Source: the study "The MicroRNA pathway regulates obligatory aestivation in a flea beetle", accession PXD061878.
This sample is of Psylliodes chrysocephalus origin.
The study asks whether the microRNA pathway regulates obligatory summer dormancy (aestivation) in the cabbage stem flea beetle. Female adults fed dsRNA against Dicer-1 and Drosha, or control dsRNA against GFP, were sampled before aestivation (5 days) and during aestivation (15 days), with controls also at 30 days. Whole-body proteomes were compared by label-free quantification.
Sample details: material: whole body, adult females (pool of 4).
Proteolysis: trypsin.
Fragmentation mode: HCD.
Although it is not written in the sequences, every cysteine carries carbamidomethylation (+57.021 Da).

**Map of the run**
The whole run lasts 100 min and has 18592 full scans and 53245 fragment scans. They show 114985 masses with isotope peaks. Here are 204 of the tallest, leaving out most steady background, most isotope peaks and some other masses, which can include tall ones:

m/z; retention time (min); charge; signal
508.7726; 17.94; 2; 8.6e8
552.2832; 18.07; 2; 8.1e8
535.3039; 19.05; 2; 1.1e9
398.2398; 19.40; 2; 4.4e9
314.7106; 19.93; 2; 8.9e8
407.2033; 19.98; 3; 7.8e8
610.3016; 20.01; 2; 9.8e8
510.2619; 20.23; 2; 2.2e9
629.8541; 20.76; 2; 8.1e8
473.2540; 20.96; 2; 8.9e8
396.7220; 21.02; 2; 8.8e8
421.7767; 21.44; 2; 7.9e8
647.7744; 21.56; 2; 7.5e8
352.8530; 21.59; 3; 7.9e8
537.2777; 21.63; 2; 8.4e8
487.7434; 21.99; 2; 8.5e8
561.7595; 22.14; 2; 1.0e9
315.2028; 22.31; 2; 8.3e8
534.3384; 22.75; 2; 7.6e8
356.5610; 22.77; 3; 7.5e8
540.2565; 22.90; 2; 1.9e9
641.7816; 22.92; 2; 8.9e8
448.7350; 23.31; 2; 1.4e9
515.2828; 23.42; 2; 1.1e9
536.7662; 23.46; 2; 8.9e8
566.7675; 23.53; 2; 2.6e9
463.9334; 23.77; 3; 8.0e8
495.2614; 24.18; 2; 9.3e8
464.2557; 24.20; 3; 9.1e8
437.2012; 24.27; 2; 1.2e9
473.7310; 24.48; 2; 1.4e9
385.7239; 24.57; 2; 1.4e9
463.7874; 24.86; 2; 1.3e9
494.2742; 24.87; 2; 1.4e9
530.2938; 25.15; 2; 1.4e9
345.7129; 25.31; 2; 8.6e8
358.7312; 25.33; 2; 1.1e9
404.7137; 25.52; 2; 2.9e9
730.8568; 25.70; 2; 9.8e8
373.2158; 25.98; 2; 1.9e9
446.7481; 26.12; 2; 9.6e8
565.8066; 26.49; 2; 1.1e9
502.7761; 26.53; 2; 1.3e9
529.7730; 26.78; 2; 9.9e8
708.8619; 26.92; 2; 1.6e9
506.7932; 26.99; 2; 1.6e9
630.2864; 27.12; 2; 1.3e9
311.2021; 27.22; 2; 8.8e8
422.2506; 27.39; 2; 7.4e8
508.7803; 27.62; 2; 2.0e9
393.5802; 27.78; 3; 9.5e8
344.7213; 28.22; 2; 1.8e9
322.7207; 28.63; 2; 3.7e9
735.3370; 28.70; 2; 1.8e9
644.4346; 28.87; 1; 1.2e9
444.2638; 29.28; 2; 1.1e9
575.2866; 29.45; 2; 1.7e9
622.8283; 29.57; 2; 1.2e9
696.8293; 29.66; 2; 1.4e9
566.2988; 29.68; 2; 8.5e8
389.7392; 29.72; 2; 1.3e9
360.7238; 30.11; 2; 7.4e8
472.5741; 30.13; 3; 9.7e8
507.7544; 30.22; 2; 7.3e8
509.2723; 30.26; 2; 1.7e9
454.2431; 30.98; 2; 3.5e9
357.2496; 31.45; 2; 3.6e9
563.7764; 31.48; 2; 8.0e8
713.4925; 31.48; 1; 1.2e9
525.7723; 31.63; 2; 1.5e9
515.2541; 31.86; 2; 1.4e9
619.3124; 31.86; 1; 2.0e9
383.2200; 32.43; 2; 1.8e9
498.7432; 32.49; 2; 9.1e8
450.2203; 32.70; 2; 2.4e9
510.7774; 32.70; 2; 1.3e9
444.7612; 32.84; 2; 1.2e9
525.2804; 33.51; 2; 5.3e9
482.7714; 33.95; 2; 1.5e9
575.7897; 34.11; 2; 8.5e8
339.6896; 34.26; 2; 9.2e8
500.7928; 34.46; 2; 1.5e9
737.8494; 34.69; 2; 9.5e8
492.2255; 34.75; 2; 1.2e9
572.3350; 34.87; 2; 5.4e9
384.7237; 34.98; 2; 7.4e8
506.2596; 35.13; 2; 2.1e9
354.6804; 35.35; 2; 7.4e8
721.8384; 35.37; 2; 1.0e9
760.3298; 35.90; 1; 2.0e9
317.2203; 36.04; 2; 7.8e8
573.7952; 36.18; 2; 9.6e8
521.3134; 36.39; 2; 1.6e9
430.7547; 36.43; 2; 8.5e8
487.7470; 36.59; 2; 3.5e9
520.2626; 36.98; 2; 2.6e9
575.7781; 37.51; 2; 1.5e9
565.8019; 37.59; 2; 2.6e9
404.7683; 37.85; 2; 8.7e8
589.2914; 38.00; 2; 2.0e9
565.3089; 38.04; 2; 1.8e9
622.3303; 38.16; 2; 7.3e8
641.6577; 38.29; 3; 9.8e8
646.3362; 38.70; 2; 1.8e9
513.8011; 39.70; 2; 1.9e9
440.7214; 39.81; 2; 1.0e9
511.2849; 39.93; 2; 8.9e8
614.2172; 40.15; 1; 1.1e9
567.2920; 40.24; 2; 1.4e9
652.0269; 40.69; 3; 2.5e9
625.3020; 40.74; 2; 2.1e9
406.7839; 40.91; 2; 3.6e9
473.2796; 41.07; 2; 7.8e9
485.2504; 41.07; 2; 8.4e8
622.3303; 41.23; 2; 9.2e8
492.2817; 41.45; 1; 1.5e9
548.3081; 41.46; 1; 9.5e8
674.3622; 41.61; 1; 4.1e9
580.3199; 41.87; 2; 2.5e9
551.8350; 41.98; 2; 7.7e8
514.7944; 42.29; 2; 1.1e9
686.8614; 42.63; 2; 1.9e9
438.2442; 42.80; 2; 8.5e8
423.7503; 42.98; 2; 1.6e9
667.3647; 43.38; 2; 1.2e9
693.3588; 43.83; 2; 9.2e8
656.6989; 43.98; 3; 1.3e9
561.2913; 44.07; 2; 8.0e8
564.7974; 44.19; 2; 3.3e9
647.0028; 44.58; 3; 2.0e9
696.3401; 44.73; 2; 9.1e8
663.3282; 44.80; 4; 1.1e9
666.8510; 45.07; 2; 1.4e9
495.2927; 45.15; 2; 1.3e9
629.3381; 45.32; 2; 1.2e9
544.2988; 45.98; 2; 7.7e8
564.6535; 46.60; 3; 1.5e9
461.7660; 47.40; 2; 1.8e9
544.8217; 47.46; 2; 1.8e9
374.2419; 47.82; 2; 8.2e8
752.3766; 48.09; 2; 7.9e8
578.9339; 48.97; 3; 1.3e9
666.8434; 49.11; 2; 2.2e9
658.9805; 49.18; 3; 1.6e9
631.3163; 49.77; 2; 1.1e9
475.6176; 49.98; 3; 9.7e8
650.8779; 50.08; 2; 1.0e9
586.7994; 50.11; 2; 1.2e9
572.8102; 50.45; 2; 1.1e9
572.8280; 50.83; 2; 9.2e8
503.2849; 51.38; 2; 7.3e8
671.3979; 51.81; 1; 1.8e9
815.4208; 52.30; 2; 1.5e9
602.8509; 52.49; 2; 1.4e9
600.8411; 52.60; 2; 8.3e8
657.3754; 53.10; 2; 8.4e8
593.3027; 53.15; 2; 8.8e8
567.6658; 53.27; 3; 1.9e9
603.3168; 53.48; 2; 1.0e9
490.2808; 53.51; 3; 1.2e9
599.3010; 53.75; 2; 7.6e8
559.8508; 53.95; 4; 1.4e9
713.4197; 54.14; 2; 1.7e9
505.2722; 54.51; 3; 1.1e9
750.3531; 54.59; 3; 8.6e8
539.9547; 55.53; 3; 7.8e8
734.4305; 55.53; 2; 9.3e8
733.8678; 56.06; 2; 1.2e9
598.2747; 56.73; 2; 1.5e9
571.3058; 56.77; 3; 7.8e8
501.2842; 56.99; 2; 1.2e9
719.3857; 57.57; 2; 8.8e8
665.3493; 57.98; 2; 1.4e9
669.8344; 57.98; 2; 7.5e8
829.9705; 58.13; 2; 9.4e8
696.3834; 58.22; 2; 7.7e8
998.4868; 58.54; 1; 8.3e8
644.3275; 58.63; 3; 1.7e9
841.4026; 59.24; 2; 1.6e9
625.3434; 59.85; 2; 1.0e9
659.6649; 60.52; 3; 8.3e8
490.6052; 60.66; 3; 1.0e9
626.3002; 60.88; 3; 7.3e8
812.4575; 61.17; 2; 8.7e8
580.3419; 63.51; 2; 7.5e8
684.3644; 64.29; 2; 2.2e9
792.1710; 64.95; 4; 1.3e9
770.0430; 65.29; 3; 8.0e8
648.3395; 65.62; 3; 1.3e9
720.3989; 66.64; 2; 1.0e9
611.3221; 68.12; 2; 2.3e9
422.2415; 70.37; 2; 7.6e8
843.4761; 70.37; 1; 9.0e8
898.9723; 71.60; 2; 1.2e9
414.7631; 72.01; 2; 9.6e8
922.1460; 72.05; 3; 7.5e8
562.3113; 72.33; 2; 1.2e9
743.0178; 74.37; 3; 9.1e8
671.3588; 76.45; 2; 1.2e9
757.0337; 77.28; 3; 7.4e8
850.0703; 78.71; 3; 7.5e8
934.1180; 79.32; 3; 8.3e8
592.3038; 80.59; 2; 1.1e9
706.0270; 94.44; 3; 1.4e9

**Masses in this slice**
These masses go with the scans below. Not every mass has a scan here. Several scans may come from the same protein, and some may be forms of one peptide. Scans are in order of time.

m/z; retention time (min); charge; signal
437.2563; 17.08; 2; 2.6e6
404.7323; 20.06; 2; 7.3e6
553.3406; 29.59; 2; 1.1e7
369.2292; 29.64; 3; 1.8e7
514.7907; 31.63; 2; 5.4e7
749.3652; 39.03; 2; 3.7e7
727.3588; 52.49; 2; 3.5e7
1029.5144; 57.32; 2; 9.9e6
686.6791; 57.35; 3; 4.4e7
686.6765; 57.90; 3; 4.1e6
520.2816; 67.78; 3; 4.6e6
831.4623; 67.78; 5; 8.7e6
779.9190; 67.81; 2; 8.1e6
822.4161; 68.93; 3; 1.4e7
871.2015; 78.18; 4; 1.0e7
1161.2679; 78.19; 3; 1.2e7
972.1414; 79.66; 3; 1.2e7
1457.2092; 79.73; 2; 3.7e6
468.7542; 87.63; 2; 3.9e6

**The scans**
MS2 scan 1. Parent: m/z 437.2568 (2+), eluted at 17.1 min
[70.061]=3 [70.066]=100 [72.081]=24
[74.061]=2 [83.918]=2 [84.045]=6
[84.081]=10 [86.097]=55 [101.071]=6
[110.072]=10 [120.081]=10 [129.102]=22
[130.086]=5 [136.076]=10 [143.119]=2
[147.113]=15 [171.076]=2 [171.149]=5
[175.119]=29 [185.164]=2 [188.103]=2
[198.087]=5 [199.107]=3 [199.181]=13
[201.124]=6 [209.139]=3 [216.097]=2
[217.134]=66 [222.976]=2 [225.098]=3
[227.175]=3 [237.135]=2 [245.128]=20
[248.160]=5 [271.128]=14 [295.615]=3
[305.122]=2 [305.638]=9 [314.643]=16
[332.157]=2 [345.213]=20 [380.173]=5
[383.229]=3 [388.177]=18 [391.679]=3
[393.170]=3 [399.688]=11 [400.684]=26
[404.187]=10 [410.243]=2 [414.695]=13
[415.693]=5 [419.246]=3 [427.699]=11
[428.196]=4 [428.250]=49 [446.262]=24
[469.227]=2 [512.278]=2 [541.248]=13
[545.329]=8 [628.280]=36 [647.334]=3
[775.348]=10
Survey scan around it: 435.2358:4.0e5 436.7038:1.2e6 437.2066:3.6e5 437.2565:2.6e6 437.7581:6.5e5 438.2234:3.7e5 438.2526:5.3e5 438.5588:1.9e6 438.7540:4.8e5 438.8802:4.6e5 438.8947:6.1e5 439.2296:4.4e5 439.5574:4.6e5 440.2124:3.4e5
Interpreted peaks: 147.113 = y1 +K, 248.160 = y2 +T, 345.213 = y3 +P, 446.262 = y4 +T, 545.329 = y5 +V, 216.097 = b2 +QS, 428.250 = b4 +LV, 129.102 = y1-H2O, 130.086 = y1-NH3, 198.087 = b2-H2O, 410.243 = b4-H2O, 101.071 = a1, 188.103 = a2, 199.107 = int. TP, 201.124 = int. SL, 70.066 = immonium P, 72.081 = immonium V, 74.061 = immonium T, 84.045 = immonium Q-NH3, 84.081 = immonium K-NH3, 86.097 = immonium L/I
Candidate: QSLVTPTK
Confidence: 0.99
From: N-acyl-aliphatic-L-amino acid amidohydrolase (PSYICH_LOCUS15695, A0A9P0DDZ4)

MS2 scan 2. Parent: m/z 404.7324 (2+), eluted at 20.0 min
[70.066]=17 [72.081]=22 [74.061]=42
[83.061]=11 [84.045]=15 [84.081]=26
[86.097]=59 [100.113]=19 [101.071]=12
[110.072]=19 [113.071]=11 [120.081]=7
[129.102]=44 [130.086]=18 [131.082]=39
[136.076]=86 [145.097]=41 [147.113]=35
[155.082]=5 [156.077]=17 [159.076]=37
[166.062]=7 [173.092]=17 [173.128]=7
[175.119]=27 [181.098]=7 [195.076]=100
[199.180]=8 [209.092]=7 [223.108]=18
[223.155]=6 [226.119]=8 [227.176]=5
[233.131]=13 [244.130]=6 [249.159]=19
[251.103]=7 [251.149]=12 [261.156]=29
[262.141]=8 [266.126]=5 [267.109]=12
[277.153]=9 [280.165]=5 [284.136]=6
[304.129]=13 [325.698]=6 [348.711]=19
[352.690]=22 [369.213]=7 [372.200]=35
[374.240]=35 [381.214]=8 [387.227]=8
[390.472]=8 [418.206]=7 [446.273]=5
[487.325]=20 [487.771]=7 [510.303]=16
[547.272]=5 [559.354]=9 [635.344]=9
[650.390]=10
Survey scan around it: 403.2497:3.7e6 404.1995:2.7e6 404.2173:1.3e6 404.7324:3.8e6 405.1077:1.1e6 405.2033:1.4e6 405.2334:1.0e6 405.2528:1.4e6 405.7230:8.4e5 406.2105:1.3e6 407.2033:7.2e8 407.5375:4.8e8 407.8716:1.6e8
Interpreted peaks: 147.113 = y1 +K, 261.156 = y2 +N, 374.240 = y3 +L, 487.325 = y4 +I, 650.390 = y5 +Y, 325.698 = y5^2, 369.213 = y6^2 +S, 159.076 = b2 +AS, 129.102 = y1-H2O, 130.086 = y1-NH3, 244.130 = y2-NH3, 304.129 = b3-H2O, 131.082 = a2, 84.081 = immonium K-NH3, 86.097 = immonium L/I, 136.076 = immonium Y
Candidate: ASYILNK
Confidence: 0.99
From: N-acyl-aliphatic-L-amino acid amidohydrolase (PSYICH_LOCUS15695, A0A9P0DDZ4)

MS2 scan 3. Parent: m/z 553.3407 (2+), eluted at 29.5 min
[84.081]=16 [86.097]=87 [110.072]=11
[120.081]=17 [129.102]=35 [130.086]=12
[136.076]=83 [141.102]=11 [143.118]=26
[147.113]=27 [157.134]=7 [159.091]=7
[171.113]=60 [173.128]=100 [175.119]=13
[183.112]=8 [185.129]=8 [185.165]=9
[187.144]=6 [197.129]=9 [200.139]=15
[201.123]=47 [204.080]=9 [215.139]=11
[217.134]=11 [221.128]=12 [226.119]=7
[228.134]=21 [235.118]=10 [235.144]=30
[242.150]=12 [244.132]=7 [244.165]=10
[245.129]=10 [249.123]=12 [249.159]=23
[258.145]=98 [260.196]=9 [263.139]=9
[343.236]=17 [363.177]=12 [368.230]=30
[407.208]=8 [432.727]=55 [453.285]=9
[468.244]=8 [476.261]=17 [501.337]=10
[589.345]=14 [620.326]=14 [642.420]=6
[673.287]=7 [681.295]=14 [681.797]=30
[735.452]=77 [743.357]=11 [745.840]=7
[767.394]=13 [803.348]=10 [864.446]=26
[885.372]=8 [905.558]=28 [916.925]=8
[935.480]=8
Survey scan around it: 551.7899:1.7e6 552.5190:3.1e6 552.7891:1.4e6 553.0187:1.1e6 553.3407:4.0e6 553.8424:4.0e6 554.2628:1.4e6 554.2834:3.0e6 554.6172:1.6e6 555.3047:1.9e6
Interpreted peaks: 147.113 = y1 +K, 260.196 = y2 +I, 501.337 = y4 +QI, 735.452 = y6 +PH, 368.230 = y6^2, 905.558 = y8 +GL, 453.285 = y8^2, 201.123 = b2 +SL, 258.145 = b3 +G, 129.102 = y1-H2O, 130.086 = y1-NH3, 183.112 = b2-H2O, 173.128 = a2, 143.118 = int. LG-CO, 171.113 = int. LG, 235.118 = int. PH, 242.150 = int. QI, 363.177 = int. PHQ, 476.261 = int. LPHQ, 589.345 = int. PHQII, 84.081 = immonium K-NH3, 86.097 = immonium L/I, 110.072 = immonium H
Candidate: SLGLPHQIIK
Confidence: 0.99
From: N-acyl-aliphatic-L-amino acid amidohydrolase (PSYICH_LOCUS15695, A0A9P0DDZ4)

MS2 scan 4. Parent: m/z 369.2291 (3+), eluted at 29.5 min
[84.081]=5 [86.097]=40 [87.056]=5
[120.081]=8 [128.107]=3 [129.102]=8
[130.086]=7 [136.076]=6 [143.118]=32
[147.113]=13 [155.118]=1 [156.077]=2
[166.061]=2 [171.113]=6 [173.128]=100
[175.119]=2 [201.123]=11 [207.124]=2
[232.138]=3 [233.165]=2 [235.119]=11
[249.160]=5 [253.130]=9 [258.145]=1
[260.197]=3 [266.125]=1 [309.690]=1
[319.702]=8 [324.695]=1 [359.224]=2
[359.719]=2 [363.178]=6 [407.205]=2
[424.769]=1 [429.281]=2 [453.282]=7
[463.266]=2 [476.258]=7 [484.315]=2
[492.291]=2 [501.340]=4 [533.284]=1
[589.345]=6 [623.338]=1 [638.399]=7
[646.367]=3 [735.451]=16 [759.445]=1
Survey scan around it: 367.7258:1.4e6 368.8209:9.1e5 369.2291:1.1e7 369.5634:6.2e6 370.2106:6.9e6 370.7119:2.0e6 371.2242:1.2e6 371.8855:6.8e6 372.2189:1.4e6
Same neutral mass as scan 3, at another charge and at about the same time. Shared peaks include that scan's b2, b3, y1, y2, y4, y6 and y8^2.
Interpreted peaks: 147.113 = y1 +K, 260.197 = y2 +I, 501.340 = y4 +QI, 638.399 = y5 +H, 319.702 = y5^2, 735.451 = y6 +P, 424.769 = y7^2 +L, 453.282 = y8^2 +G, 201.123 = b2 +SL, 258.145 = b3 +G, 129.102 = y1-H2O, 130.086 = y1-NH3, 484.315 = y4-NH3, 359.719 = y6-NH3^2, 173.128 = a2, 143.118 = int. LG-CO, 171.113 = int. LG, 207.124 = int. PH-CO, 235.119 = int. PH, 266.125 = int. HQ, 363.178 = int. PHQ, 476.258 = int. LPHQ, 492.291 = int. HQII, 589.345 = int. PHQII, 84.081 = immonium K-NH3, 86.097 = immonium L/I
Candidate: SLGLPHQIIK
Confidence: 0.99
From: N-acyl-aliphatic-L-amino acid amidohydrolase (PSYICH_LOCUS15695, A0A9P0DDZ4)

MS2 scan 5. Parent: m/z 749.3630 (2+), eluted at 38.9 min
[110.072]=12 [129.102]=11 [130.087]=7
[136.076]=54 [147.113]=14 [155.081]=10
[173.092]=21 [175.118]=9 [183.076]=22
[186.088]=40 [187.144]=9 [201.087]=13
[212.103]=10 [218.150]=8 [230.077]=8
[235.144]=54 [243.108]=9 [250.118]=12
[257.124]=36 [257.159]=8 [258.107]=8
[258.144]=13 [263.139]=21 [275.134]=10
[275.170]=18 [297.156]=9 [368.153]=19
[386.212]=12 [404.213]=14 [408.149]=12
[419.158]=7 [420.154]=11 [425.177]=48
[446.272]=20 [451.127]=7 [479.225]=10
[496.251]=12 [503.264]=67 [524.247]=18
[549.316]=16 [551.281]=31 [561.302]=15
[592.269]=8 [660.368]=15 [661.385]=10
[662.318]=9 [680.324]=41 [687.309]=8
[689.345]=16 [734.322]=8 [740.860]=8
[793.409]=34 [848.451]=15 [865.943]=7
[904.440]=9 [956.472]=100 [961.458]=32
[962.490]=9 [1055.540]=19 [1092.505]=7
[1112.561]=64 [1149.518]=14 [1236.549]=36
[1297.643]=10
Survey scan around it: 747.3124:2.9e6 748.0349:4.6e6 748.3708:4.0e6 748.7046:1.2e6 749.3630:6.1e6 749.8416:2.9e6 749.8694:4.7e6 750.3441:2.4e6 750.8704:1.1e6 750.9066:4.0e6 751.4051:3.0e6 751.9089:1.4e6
Interpreted peaks: 147.113 = y1 +K, 275.170 = y2 +Q, 404.213 = y3 +E, 551.281 = y4 +F, 680.324 = y5 +E, 793.409 = y6 +I, 956.472 = y7 +Y, 1055.540 = y8 +V, 1112.561 = y9 +G, 1297.643 = y11 +GQ, 201.087 = b2 +EA, 258.107 = b3 +G, 129.102 = y1-H2O, 130.087 = y1-NH3, 257.159 = y2-H2O, 258.144 = y2-NH3, 662.318 = y5-H2O, 183.076 = b2-H2O, 368.153 = b4-H2O, 425.177 = b5-H2O, 524.247 = b6-H2O, 687.309 = b7-H2O, 173.092 = a2, 186.088 = int. GQ, 235.144 = int. VY-CO, 243.108 = int. GQG, 257.124 = int. AGQ, 263.139 = int. VY, 136.076 = immonium Y
Candidate: EAGQGVYIEFEQK
Confidence: 0.99
From: N-acyl-aliphatic-L-amino acid amidohydrolase (PSYICH_LOCUS15695, A0A9P0DDZ4)

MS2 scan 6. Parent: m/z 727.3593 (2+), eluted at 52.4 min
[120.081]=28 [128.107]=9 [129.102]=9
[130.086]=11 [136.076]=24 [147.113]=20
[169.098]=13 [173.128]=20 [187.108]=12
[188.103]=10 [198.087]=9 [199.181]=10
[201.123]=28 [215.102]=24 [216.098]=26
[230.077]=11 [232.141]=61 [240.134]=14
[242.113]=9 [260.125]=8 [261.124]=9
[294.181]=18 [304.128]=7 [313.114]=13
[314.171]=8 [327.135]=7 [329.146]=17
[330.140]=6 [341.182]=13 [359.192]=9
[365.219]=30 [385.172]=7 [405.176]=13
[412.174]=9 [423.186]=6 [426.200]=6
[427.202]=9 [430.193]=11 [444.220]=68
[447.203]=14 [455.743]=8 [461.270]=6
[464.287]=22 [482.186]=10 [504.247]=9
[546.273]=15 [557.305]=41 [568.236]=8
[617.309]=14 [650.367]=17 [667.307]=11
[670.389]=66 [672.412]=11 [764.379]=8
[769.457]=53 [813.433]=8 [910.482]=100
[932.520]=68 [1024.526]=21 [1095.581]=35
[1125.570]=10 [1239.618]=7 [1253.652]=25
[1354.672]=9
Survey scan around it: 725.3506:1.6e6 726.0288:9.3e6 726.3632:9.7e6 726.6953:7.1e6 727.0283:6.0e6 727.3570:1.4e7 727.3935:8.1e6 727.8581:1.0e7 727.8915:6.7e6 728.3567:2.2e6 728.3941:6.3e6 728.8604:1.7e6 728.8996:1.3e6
Interpreted peaks: 147.113 = y1 +K, 294.181 = y2 +F, 365.219 = y3 +A, 464.287 = y4 +V, 650.367 = y5 +W, 813.433 = y6 +Y, 910.482 = y7 +P, 455.743 = y7^2, 1024.526 = y8 +N, 1125.570 = y9 +T, 1239.618 = y10 +N, 215.102 = b2 +VD, 329.146 = b3 +N, 430.193 = b4 +T, 129.102 = y1-H2O, 130.086 = y1-NH3, 187.108 = a2, 330.140 = int. NTN, 447.203 = int. PYW, 546.273 = int. PYWV, 617.309 = int. PYWVA, 764.379 = int. PYWVAF, 120.081 = immonium F, 136.076 = immonium Y
Candidate: VDNTNPYWVAFK
Confidence: 0.99
From: N-acyl-aliphatic-L-amino acid amidohydrolase (PSYICH_LOCUS15695, A0A9P0DDZ4)

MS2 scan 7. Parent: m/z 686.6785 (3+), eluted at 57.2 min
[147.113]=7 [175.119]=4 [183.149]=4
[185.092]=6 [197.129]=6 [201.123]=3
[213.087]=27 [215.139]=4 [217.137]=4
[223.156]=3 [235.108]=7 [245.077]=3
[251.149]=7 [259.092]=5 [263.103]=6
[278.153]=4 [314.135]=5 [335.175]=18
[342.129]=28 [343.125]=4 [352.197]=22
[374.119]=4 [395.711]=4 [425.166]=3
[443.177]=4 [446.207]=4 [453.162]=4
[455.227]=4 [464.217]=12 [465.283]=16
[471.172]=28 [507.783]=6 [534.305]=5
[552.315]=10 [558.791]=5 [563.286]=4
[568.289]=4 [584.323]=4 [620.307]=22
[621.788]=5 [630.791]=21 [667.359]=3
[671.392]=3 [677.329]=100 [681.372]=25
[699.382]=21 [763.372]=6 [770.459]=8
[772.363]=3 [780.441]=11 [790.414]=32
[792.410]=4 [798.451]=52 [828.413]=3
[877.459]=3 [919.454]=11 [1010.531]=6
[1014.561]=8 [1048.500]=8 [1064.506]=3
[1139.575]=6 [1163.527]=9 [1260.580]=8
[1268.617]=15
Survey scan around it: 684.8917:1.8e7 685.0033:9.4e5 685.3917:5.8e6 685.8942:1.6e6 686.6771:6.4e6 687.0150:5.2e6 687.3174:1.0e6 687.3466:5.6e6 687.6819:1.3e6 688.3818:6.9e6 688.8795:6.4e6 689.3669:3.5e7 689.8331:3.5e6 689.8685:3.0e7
Interpreted peaks: 147.113 = y1 +K, 278.153 = y2 +M, 335.175 = y3 +G, 464.217 = y4 +E, 563.286 = y5 +V, 620.307 = y6 +G, 677.329 = y7 +G, 790.414 = y8 +I, 395.711 = y8^2, 919.454 = y9 +E, 1048.500 = y10 +E, 1163.527 = y11 +D, 1260.580 = y12 +P, 630.791 = y12^2, 215.139 = b2 +TI, 352.197 = b3 +H, 465.283 = b4 +I, 552.315 = b5 +S, 699.382 = b6 +F, 798.451 = b7 +V, 1010.531 = b9 +PD, 1139.575 = b10 +E, 1268.617 = b11 +E, 446.207 = y4-H2O, 621.788 = y12-H2O^2, 197.129 = b2-H2O, 534.305 = b5-H2O, 681.372 = b6-H2O, 780.441 = b7-H2O, 671.392 = a6, 770.459 = a7, 185.092 = int. PD-CO, 201.123 = int. IS, 213.087 = int. PD, 223.156 = int. IH-CO, 235.108 = int. SF, 245.077 = int. DE, 251.149 = int. IH, 259.092 = int. EE, 342.129 = int. PDE, 374.119 = int. DEE, 471.172 = int. PDEE
Candidate: TIHISFVPDEEIGGVEGMK
Confidence: 0.99
From: N-acyl-aliphatic-L-amino acid amidohydrolase (PSYICH_LOCUS15695, A0A9P0DDZ4)

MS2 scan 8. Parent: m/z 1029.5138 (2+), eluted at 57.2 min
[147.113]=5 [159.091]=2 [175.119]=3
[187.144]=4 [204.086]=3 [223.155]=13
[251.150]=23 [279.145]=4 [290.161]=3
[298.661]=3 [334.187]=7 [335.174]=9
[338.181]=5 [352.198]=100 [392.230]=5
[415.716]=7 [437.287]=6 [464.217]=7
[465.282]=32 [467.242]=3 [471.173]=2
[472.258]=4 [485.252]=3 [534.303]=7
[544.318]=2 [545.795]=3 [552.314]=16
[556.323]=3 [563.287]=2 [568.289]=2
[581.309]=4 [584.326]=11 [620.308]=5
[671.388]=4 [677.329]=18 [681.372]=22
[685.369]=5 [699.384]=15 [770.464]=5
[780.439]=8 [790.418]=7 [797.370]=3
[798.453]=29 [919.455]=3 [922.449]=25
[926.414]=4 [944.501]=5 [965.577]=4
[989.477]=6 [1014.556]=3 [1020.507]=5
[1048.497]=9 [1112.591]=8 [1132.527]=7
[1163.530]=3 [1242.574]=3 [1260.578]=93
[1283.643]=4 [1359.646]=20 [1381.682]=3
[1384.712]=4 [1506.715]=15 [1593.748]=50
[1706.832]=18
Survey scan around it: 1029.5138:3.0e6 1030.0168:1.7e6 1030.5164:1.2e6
Same neutral mass as scan 7, in a different charge state and at about the same time. Shared peaks include that scan's y5, y6, y7, y8, y9, y10, y11 and y12.
Interpreted peaks: 147.113 = y1 +K, 335.174 = y3 +GM, 464.217 = y4 +E, 563.287 = y5 +V, 620.308 = y6 +G, 677.329 = y7 +G, 790.418 = y8 +I, 919.455 = y9 +E, 1048.497 = y10 +E, 1163.530 = y11 +D, 1260.578 = y12 +P, 1359.646 = y13 +V, 1506.715 = y14 +F, 1593.748 = y15 +S, 797.370 = y15^2, 1706.832 = y16 +I, 922.449 = y17^2 +H, 352.198 = b3 +TIH, 465.282 = b4 +I, 552.314 = b5 +S, 699.384 = b6 +F, 798.453 = b7 +V, 1242.574 = y12-H2O, 334.187 = b3-H2O, 534.303 = b5-H2O, 681.372 = b6-H2O, 780.439 = b7-H2O, 187.144 = a2, 437.287 = a4, 671.388 = a6, 1020.507 = parent-H2O^2, 223.155 = int. IH-CO, 251.150 = int. IH, 338.181 = int. HIS, 471.173 = int. PDEE, 485.252 = int. HISF
Candidate: TIHISFVPDEEIGGVEGMK
Confidence: 0.99
From: N-acyl-aliphatic-L-amino acid amidohydrolase (PSYICH_LOCUS15695, A0A9P0DDZ4)

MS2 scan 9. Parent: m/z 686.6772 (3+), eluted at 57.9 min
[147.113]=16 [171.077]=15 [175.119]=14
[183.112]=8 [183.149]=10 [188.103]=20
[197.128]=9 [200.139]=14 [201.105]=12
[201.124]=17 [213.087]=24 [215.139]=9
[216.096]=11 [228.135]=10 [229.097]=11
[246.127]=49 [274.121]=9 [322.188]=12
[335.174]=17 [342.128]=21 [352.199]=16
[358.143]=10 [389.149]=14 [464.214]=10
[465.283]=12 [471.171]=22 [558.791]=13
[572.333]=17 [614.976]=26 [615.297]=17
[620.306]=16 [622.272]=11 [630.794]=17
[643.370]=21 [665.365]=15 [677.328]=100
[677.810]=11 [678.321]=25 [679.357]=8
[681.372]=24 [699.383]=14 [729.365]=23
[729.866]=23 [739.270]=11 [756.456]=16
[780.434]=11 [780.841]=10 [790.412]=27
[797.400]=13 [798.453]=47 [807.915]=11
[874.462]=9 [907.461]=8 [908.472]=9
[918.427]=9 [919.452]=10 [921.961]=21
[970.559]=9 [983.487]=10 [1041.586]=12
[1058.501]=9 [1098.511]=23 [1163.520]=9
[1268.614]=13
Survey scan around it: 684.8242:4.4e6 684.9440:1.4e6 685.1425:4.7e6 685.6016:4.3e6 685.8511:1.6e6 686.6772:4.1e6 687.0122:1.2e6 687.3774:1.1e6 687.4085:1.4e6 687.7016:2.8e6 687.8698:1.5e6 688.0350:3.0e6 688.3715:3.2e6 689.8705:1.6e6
Same neutral mass as scan 8, in a different charge state. Recurring here: that scan's y1, y3, y4, y6, y7, y8, y9 and y11.
Interpreted peaks: 147.113 = y1 +K, 335.174 = y3 +GM, 464.214 = y4 +E, 620.306 = y6 +GV, 677.328 = y7 +G, 790.412 = y8 +I, 919.452 = y9 +E, 1163.520 = y11 +DE, 630.794 = y12^2 +P, 615.297 = y17^3, 215.139 = b2 +TI, 352.199 = b3 +H, 465.283 = b4 +I, 699.383 = b6 +SF, 798.453 = b7 +V, 1268.614 = b11, 622.272 = y12-NH3^2, 197.128 = b2-H2O, 681.372 = b6-H2O, 780.434 = b7-H2O, 228.135 = int. IGG, 342.128 = int. PDE, 471.171 = int. PDEE
Candidate: TIHISFVPDEEIGGVEGMK
Confidence: 0.99
From: N-acyl-aliphatic-L-amino acid amidohydrolase (PSYICH_LOCUS15695, A0A9P0DDZ4)

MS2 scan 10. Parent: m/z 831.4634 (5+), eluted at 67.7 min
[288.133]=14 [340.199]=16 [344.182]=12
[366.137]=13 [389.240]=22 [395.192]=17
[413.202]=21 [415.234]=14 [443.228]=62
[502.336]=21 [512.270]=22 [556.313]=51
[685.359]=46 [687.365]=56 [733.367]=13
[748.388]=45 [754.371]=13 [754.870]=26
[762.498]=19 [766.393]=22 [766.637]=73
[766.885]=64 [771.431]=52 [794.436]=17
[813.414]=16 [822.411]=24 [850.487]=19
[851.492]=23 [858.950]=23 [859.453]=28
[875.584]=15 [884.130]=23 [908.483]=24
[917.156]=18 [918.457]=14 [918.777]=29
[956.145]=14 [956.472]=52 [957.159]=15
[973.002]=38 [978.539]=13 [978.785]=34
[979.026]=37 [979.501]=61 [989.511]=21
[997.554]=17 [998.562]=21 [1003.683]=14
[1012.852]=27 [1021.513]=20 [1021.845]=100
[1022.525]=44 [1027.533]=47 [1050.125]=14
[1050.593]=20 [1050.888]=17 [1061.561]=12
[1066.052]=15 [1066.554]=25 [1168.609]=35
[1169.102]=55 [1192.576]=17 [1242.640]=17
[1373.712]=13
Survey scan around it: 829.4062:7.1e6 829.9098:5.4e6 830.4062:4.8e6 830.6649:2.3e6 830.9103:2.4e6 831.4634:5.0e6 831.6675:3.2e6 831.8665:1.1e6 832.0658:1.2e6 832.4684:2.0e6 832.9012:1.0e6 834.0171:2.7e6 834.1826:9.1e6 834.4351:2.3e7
Interpreted peaks: 748.388 = y6, 1061.561 = y9 +DVV, 1192.576 = y10 +M, 822.411 = y14^2, 979.026 = y17^2 +SIL, 1027.533 = y18^2 +P, 685.359 = y18^3, 1168.609 = y21^2 +PNA, 884.130 = y24^3 +GKE, 917.156 = y25^3 +V, 1012.852 = y27^3 +TW, 1003.683 = b9, 502.336 = b9^2, 1050.125 = b19^2, 415.234 = y7-H2O^2, 813.414 = y14-H2O^2, 340.199 = int. KPN, 1169.102 = y21^2 iso1
Candidate: IKPNKPIVIITWVGKEPNAPSILLNSHMDVVPVFEEK picked at isotope +1
Confidence: 0.85
From: N-acyl-aliphatic-L-amino acid amidohydrolase (PSYICH_LOCUS15695, A0A9P0DDZ4)

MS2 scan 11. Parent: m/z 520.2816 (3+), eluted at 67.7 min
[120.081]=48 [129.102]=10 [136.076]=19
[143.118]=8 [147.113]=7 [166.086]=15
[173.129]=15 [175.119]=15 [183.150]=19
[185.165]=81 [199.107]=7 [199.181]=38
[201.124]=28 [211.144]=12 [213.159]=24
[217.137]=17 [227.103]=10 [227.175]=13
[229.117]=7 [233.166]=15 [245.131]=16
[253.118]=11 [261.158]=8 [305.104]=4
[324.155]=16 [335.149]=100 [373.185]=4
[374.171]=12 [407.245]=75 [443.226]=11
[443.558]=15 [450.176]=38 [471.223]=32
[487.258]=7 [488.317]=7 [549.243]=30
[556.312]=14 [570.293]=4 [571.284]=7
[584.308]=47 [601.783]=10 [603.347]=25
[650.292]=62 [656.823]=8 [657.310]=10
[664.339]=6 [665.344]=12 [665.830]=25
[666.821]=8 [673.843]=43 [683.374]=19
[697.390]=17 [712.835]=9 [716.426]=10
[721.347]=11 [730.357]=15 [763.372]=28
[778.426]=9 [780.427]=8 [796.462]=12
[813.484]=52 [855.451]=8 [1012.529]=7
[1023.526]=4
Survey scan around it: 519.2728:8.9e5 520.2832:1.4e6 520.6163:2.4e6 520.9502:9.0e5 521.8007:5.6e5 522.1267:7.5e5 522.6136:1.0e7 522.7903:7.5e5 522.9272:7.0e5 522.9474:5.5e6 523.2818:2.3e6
Interpreted peaks: 175.119 = y1 +R, 335.149 = y2 +C, 450.176 = y3 +D, 549.243 = y4 +V, 650.292 = y5 +T, 763.372 = y6 +L, 1023.526 = y8 +FI, 673.843 = y11^2 +PPE, 487.258 = y12^3 +I, 213.159 = b2 +VI, 683.374 = b6, 796.462 = b7 +I, 373.185 = y6-H2O^2, 185.165 = a2, 324.155 = int. PPE, 374.171 = int. PEF, 471.223 = int. PPEF, 584.308 = int. PPEFI, 697.390 = int. PPEFIL, 120.081 = immonium F
Candidate: VIPPEFILTVDCR
Confidence: 0.99
From: N-acyl-aliphatic-L-amino acid amidohydrolase (PSYICH_LOCUS15695, A0A9P0DDZ4)

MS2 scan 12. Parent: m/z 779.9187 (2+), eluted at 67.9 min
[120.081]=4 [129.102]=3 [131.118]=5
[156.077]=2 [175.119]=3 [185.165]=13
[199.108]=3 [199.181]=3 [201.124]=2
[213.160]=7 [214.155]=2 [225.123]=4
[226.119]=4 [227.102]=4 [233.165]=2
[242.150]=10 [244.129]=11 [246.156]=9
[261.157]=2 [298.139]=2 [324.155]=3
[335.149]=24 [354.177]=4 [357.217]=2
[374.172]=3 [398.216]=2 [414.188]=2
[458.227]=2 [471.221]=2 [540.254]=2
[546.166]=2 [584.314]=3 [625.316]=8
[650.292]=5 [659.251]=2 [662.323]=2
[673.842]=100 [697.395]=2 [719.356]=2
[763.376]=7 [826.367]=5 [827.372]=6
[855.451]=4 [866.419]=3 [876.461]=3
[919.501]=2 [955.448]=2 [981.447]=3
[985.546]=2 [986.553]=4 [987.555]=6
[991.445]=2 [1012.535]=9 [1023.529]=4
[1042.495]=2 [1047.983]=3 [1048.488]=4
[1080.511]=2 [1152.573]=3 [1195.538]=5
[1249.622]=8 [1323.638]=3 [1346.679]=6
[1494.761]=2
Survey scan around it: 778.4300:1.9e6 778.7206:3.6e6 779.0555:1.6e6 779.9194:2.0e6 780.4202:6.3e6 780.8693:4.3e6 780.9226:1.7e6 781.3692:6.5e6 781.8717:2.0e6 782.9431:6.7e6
Same neutral mass as scan 11, at another charge and at about the same time. The peaks in common include that scan's b2, y1, y2, y5, y6, y8 and y11^2.
Interpreted peaks: 175.119 = y1 +R, 335.149 = y2 +C, 650.292 = y5 +TVD, 763.376 = y6 +L, 876.461 = y7 +I, 1023.529 = y8 +F, 1152.573 = y9 +E, 1249.622 = y10 +P, 625.316 = y10^2, 1346.679 = y11 +P, 673.842 = y11^2, 213.160 = b2 +VI, 185.165 = a2, 199.108 = int. PE-CO, 201.124 = int. TV, 227.102 = int. PE, 324.155 = int. PPE, 374.172 = int. PEF, 471.221 = int. PPEF, 697.395 = int. PPEFIL, 120.081 = immonium F
Candidate: VIPPEFILTVDCR
Confidence: 0.99
From: N-acyl-aliphatic-L-amino acid amidohydrolase (PSYICH_LOCUS15695, A0A9P0DDZ4)

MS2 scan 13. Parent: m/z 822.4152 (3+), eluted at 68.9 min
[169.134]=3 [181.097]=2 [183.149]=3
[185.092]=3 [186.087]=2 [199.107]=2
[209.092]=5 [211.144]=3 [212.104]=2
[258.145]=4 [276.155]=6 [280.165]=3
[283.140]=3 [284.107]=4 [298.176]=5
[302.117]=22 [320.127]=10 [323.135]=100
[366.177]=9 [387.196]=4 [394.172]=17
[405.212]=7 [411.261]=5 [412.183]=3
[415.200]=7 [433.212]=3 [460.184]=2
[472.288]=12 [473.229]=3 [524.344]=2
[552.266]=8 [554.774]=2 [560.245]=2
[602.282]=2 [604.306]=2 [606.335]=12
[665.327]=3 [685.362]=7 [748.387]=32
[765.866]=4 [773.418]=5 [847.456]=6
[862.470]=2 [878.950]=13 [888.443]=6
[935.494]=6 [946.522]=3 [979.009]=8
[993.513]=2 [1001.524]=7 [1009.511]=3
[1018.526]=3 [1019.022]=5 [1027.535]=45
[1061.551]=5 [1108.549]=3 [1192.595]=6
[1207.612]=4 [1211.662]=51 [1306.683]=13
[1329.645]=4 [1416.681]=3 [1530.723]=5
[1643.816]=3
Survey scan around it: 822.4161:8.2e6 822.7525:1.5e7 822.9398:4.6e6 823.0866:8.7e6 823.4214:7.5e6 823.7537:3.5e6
Interpreted peaks: 276.155 = y2 +EK, 552.266 = y4 +FE, 748.387 = y6 +PV, 847.456 = y7 +V, 946.522 = y8 +V, 1061.551 = y9 +D, 1192.595 = y10 +M, 1329.645 = y11 +H, 665.327 = y11^2, 1416.681 = y12 +S, 1530.723 = y13 +N, 765.866 = y13^2, 1643.816 = y14 +L, 878.950 = y15^2 +L, 935.494 = y16^2 +I, 979.009 = y17^2 +S, 1027.535 = y18^2 +P, 412.183 = b4, 258.145 = y2-H2O, 1018.526 = y18-H2O^2, 1019.022 = y18-NH3^2, 209.092 = b2-H2O, 323.135 = b3-H2O, 394.172 = b4-H2O, 199.107 = a2, 185.092 = int. PS, 186.087 = int. NA, 212.104 = int. PN, 280.165 = int. PSI-H2O, 283.140 = int. PNA, 298.176 = int. PSI, 411.261 = int. PSIL, 524.344 = int. PSILL, 602.282 = int. PVFEE
Candidate: EPNAPSILLNSHMDVVPVFEEK
Confidence: 0.99
From: N-acyl-aliphatic-L-amino acid amidohydrolase (PSYICH_LOCUS15695, A0A9P0DDZ4)

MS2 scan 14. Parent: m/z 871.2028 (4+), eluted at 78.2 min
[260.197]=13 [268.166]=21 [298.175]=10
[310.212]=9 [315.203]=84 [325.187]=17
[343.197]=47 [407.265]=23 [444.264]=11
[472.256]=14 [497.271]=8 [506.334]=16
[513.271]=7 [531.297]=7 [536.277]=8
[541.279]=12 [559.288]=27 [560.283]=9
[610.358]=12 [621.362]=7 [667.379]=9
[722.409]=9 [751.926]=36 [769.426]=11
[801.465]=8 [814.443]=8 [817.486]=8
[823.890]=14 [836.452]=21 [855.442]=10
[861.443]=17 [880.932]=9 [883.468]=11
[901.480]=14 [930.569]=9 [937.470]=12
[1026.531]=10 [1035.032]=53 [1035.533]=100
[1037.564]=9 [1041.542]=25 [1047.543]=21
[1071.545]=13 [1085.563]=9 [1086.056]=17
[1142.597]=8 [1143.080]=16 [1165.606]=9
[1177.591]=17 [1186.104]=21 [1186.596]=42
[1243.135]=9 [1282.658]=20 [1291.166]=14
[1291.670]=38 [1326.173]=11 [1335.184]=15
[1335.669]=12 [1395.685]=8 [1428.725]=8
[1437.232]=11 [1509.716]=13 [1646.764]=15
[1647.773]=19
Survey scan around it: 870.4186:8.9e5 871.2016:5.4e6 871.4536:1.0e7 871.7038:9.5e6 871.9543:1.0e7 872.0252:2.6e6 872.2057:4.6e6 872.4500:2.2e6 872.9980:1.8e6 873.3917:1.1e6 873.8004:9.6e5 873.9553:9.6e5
Interpreted peaks: 260.197 = y2 +LK, 407.265 = y3 +F, 506.334 = y4 +V, 621.362 = y5 +D, 722.409 = y6 +T, 836.452 = y7 +N, 1165.606 = y10 +ESL, 1509.716 = y13 +DND, 1646.764 = y14 +H, 823.890 = y14^2, 1035.032 = y18^2, 1085.563 = y19^2 +T, 1186.104 = y21^2 +SN, 1291.166 = y23^2 +PI, 343.197 = b4, 610.358 = b7 +PAV, 667.379 = b8 +G, 814.443 = b9 +F, 901.480 = b10 +S, 1026.531 = y18-NH3^2, 1177.591 = y21-NH3^2, 1282.658 = y23-NH3^2, 1326.173 = y24-NH3^2, 325.187 = b4-H2O, 883.468 = b10-H2O, 315.203 = a4, 268.166 = int. GIP, 298.175 = int. SPI, 310.212 = int. PVL, 472.256 = int. PAVGF, 513.271 = int. PISNT, 559.288 = int. PAVGFS, 1035.533 = y18^2 iso1, 1086.056 = y19^2 iso1, 1186.596 = y21^2 iso1, 1291.670 = y23^2 iso1, 1647.773 = y14 iso1
Candidate: TAGIPAVGFSPISNTPVLLHDNDESLNTDVFLK
Confidence: 0.99
From: N-acyl-aliphatic-L-amino acid amidohydrolase (PSYICH_LOCUS15695, A0A9P0DDZ4)

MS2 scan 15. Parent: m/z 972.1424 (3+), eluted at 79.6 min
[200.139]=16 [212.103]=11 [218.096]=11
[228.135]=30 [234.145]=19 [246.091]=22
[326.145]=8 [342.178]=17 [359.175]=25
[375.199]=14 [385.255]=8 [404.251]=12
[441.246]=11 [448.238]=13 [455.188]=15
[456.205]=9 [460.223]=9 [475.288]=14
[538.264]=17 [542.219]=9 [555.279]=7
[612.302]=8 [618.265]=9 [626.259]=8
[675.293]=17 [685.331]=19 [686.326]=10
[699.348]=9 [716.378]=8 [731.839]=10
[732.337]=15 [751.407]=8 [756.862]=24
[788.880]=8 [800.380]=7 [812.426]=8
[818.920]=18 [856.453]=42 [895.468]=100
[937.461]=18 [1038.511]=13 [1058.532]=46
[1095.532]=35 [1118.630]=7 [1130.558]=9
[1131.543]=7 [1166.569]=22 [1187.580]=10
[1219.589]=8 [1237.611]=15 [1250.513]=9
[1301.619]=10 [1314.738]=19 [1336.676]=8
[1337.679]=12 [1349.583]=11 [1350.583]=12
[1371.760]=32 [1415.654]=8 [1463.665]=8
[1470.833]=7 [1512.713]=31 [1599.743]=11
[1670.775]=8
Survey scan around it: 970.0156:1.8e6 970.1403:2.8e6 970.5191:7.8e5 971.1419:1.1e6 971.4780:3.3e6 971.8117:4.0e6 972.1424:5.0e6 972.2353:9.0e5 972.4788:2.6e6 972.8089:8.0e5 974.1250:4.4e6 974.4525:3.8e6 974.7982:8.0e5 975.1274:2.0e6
Interpreted peaks: 375.199 = y3 +AER, 538.264 = y4 +Y, 685.331 = y5 +F, 895.468 = y7 +PI, 448.238 = y7^2, 1058.532 = y8 +Y, 1187.580 = y9 +E, 1301.619 = y10 +N, 1415.654 = y11 +N, 1512.713 = y12 +P, 756.862 = y12^2, 1599.743 = y13 +S, 800.380 = y13^2, 1670.775 = y14 +A, 228.135 = b2 +NL, 342.178 = b3 +N, 441.246 = b4 +V, 716.378 = b7 +GFA, 1130.558 = b11, 699.348 = b7-NH3, 812.426 = b8-NH3, 200.139 = a2, 212.103 = int. PN, 326.145 = int. PNN, 455.188 = int. PNNE
Candidate: NLNVGFALDEGIASPNNEYPIFYAER picked at isotope +1
Confidence: 0.99
From: N-acyl-aliphatic-L-amino acid amidohydrolase (PSYICH_LOCUS15695, A0A9P0DDZ4)

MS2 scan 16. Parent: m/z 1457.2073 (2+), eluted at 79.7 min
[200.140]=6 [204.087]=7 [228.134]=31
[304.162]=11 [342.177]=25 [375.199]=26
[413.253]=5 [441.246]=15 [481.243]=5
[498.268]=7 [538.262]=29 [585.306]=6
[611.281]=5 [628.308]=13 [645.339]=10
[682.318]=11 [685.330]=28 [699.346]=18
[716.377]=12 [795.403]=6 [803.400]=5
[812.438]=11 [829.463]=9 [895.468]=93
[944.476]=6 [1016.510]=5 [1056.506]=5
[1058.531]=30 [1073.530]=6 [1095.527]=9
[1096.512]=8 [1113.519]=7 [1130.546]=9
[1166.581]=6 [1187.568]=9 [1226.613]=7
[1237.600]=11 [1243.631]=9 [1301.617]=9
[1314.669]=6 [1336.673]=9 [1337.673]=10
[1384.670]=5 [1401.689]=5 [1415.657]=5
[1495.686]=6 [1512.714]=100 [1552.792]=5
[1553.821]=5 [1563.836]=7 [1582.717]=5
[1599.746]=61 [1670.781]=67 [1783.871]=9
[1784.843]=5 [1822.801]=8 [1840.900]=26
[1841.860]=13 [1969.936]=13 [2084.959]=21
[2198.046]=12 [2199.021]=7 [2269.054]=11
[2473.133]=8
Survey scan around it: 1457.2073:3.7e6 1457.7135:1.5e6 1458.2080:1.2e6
Interpreted peaks: 304.162 = y2 +ER, 375.199 = y3 +A, 538.262 = y4 +Y, 685.330 = y5 +F, 895.468 = y7 +PI, 1058.531 = y8 +Y, 1187.568 = y9 +E, 1301.617 = y10 +N, 1415.657 = y11 +N, 1512.714 = y12 +P, 1599.746 = y13 +S, 1670.781 = y14 +A, 1783.871 = y15 +I, 1840.900 = y16 +G, 1969.936 = y17 +E, 2084.959 = y18 +D, 2198.046 = y19 +L, 228.134 = b2 +NL, 342.177 = b3 +N, 441.246 = b4 +V, 498.268 = b5 +G, 645.339 = b6 +F, 716.377 = b7 +A, 829.463 = b8 +L, 944.476 = b9 +D, 1073.530 = b10 +E, 1130.546 = b11 +G, 1243.631 = b12 +I, 1314.669 = b13 +A, 1495.686 = y12-NH3, 1582.717 = y13-NH3, 481.243 = b5-NH3, 628.308 = b6-NH3, 699.346 = b7-NH3, 812.438 = b8-NH3, 1056.506 = b10-NH3, 1113.519 = b11-NH3, 1226.613 = b12-NH3, 1384.670 = b14-NH3, 200.140 = a2, 413.253 = a4
Candidate: NLNVGFALDEGIASPNNEYPIFYAER
Confidence: 0.99
From: N-acyl-aliphatic-L-amino acid amidohydrolase (PSYICH_LOCUS15695, A0A9P0DDZ4)

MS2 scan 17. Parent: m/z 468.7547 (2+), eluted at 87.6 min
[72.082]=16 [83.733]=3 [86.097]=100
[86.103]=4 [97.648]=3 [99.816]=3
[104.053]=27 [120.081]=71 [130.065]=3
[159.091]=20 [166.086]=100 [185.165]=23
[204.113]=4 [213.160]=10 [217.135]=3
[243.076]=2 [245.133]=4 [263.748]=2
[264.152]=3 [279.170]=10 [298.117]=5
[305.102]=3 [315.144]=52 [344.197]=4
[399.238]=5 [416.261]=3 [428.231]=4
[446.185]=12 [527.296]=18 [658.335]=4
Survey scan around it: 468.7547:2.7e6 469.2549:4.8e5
Interpreted peaks: 166.086 = y1 +F, 279.170 = y2 +L, 213.160 = b2 +VI, 399.238 = b3 +W, 527.296 = b4 +Q, 658.335 = b5 +M, 185.165 = a2, 217.135 = int. ML-CO, 245.133 = int. ML, 315.144 = int. WQ, 428.231 = int. IWQ, 446.185 = int. WQM, 72.082 = immonium V, 86.097 = immonium L/I, 104.053 = immonium M, 120.081 = immonium F, 159.091 = immonium W
Candidate: VIWQMLF
Confidence: 0.95
From: N-acyl-aliphatic-L-amino acid amidohydrolase (PSYICH_LOCUS15695, A0A9P0DDZ4)

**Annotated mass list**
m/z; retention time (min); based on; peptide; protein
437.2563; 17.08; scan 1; QSLVTPTK; N-acyl-aliphatic-L-amino acid amidohydrolase (A0A9P0DDZ4)
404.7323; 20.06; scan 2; ASYILNK; N-acyl-aliphatic-L-amino acid amidohydrolase (A0A9P0DDZ4)
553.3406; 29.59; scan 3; SLGLPHQIIK; N-acyl-aliphatic-L-amino acid amidohydrolase (A0A9P0DDZ4)
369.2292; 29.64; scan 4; SLGLPHQIIK; N-acyl-aliphatic-L-amino acid amidohydrolase (A0A9P0DDZ4)
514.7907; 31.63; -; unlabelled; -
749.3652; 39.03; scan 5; EAGQGVYIEFEQK; N-acyl-aliphatic-L-amino acid amidohydrolase (A0A9P0DDZ4)
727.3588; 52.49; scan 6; VDNTNPYWVAFK; N-acyl-aliphatic-L-amino acid amidohydrolase (A0A9P0DDZ4)
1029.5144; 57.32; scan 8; TIHISFVPDEEIGGVEGMK; N-acyl-aliphatic-L-amino acid amidohydrolase (A0A9P0DDZ4)
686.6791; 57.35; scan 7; TIHISFVPDEEIGGVEGMK; N-acyl-aliphatic-L-amino acid amidohydrolase (A0A9P0DDZ4)
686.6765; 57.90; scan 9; TIHISFVPDEEIGGVEGMK; N-acyl-aliphatic-L-amino acid amidohydrolase (A0A9P0DDZ4)
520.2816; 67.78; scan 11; VIPPEFILTVDCR; N-acyl-aliphatic-L-amino acid amidohydrolase (A0A9P0DDZ4)
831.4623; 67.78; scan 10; IKPNKPIVIITWVGKEPNAPSILLNSHMDVVPVFEEK picked at isotope +1; N-acyl-aliphatic-L-amino acid amidohydrolase (A0A9P0DDZ4)
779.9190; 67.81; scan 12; VIPPEFILTVDCR; N-acyl-aliphatic-L-amino acid amidohydrolase (A0A9P0DDZ4)
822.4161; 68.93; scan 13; EPNAPSILLNSHMDVVPVFEEK; N-acyl-aliphatic-L-amino acid amidohydrolase (A0A9P0DDZ4)
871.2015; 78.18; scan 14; TAGIPAVGFSPISNTPVLLHDNDESLNTDVFLK; N-acyl-aliphatic-L-amino acid amidohydrolase (A0A9P0DDZ4)
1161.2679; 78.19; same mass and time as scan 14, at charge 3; TAGIPAVGFSPISNTPVLLHDNDESLNTDVFLK; N-acyl-aliphatic-L-amino acid amidohydrolase (A0A9P0DDZ4)
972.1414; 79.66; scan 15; NLNVGFALDEGIASPNNEYPIFYAER picked at isotope +1; N-acyl-aliphatic-L-amino acid amidohydrolase (A0A9P0DDZ4)
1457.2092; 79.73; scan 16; NLNVGFALDEGIASPNNEYPIFYAER; N-acyl-aliphatic-L-amino acid amidohydrolase (A0A9P0DDZ4)
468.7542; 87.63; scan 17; VIWQMLF; N-acyl-aliphatic-L-amino acid amidohydrolase (A0A9P0DDZ4)

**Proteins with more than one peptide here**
- Scans 1, 2, 3, 4, 5, 6, 7, 8, 9, 10, 11, 12, 13, 14, 15, 16 and 17: 12 peptides of N-acyl-aliphatic-L-amino acid amidohydrolase (PSYICH_LOCUS15695, A0A9P0DDZ4). These scans cover residues 48-94, 142-160, 170-202, 223-229, 268-280, 300-332 and 358-390 of its 410 residues.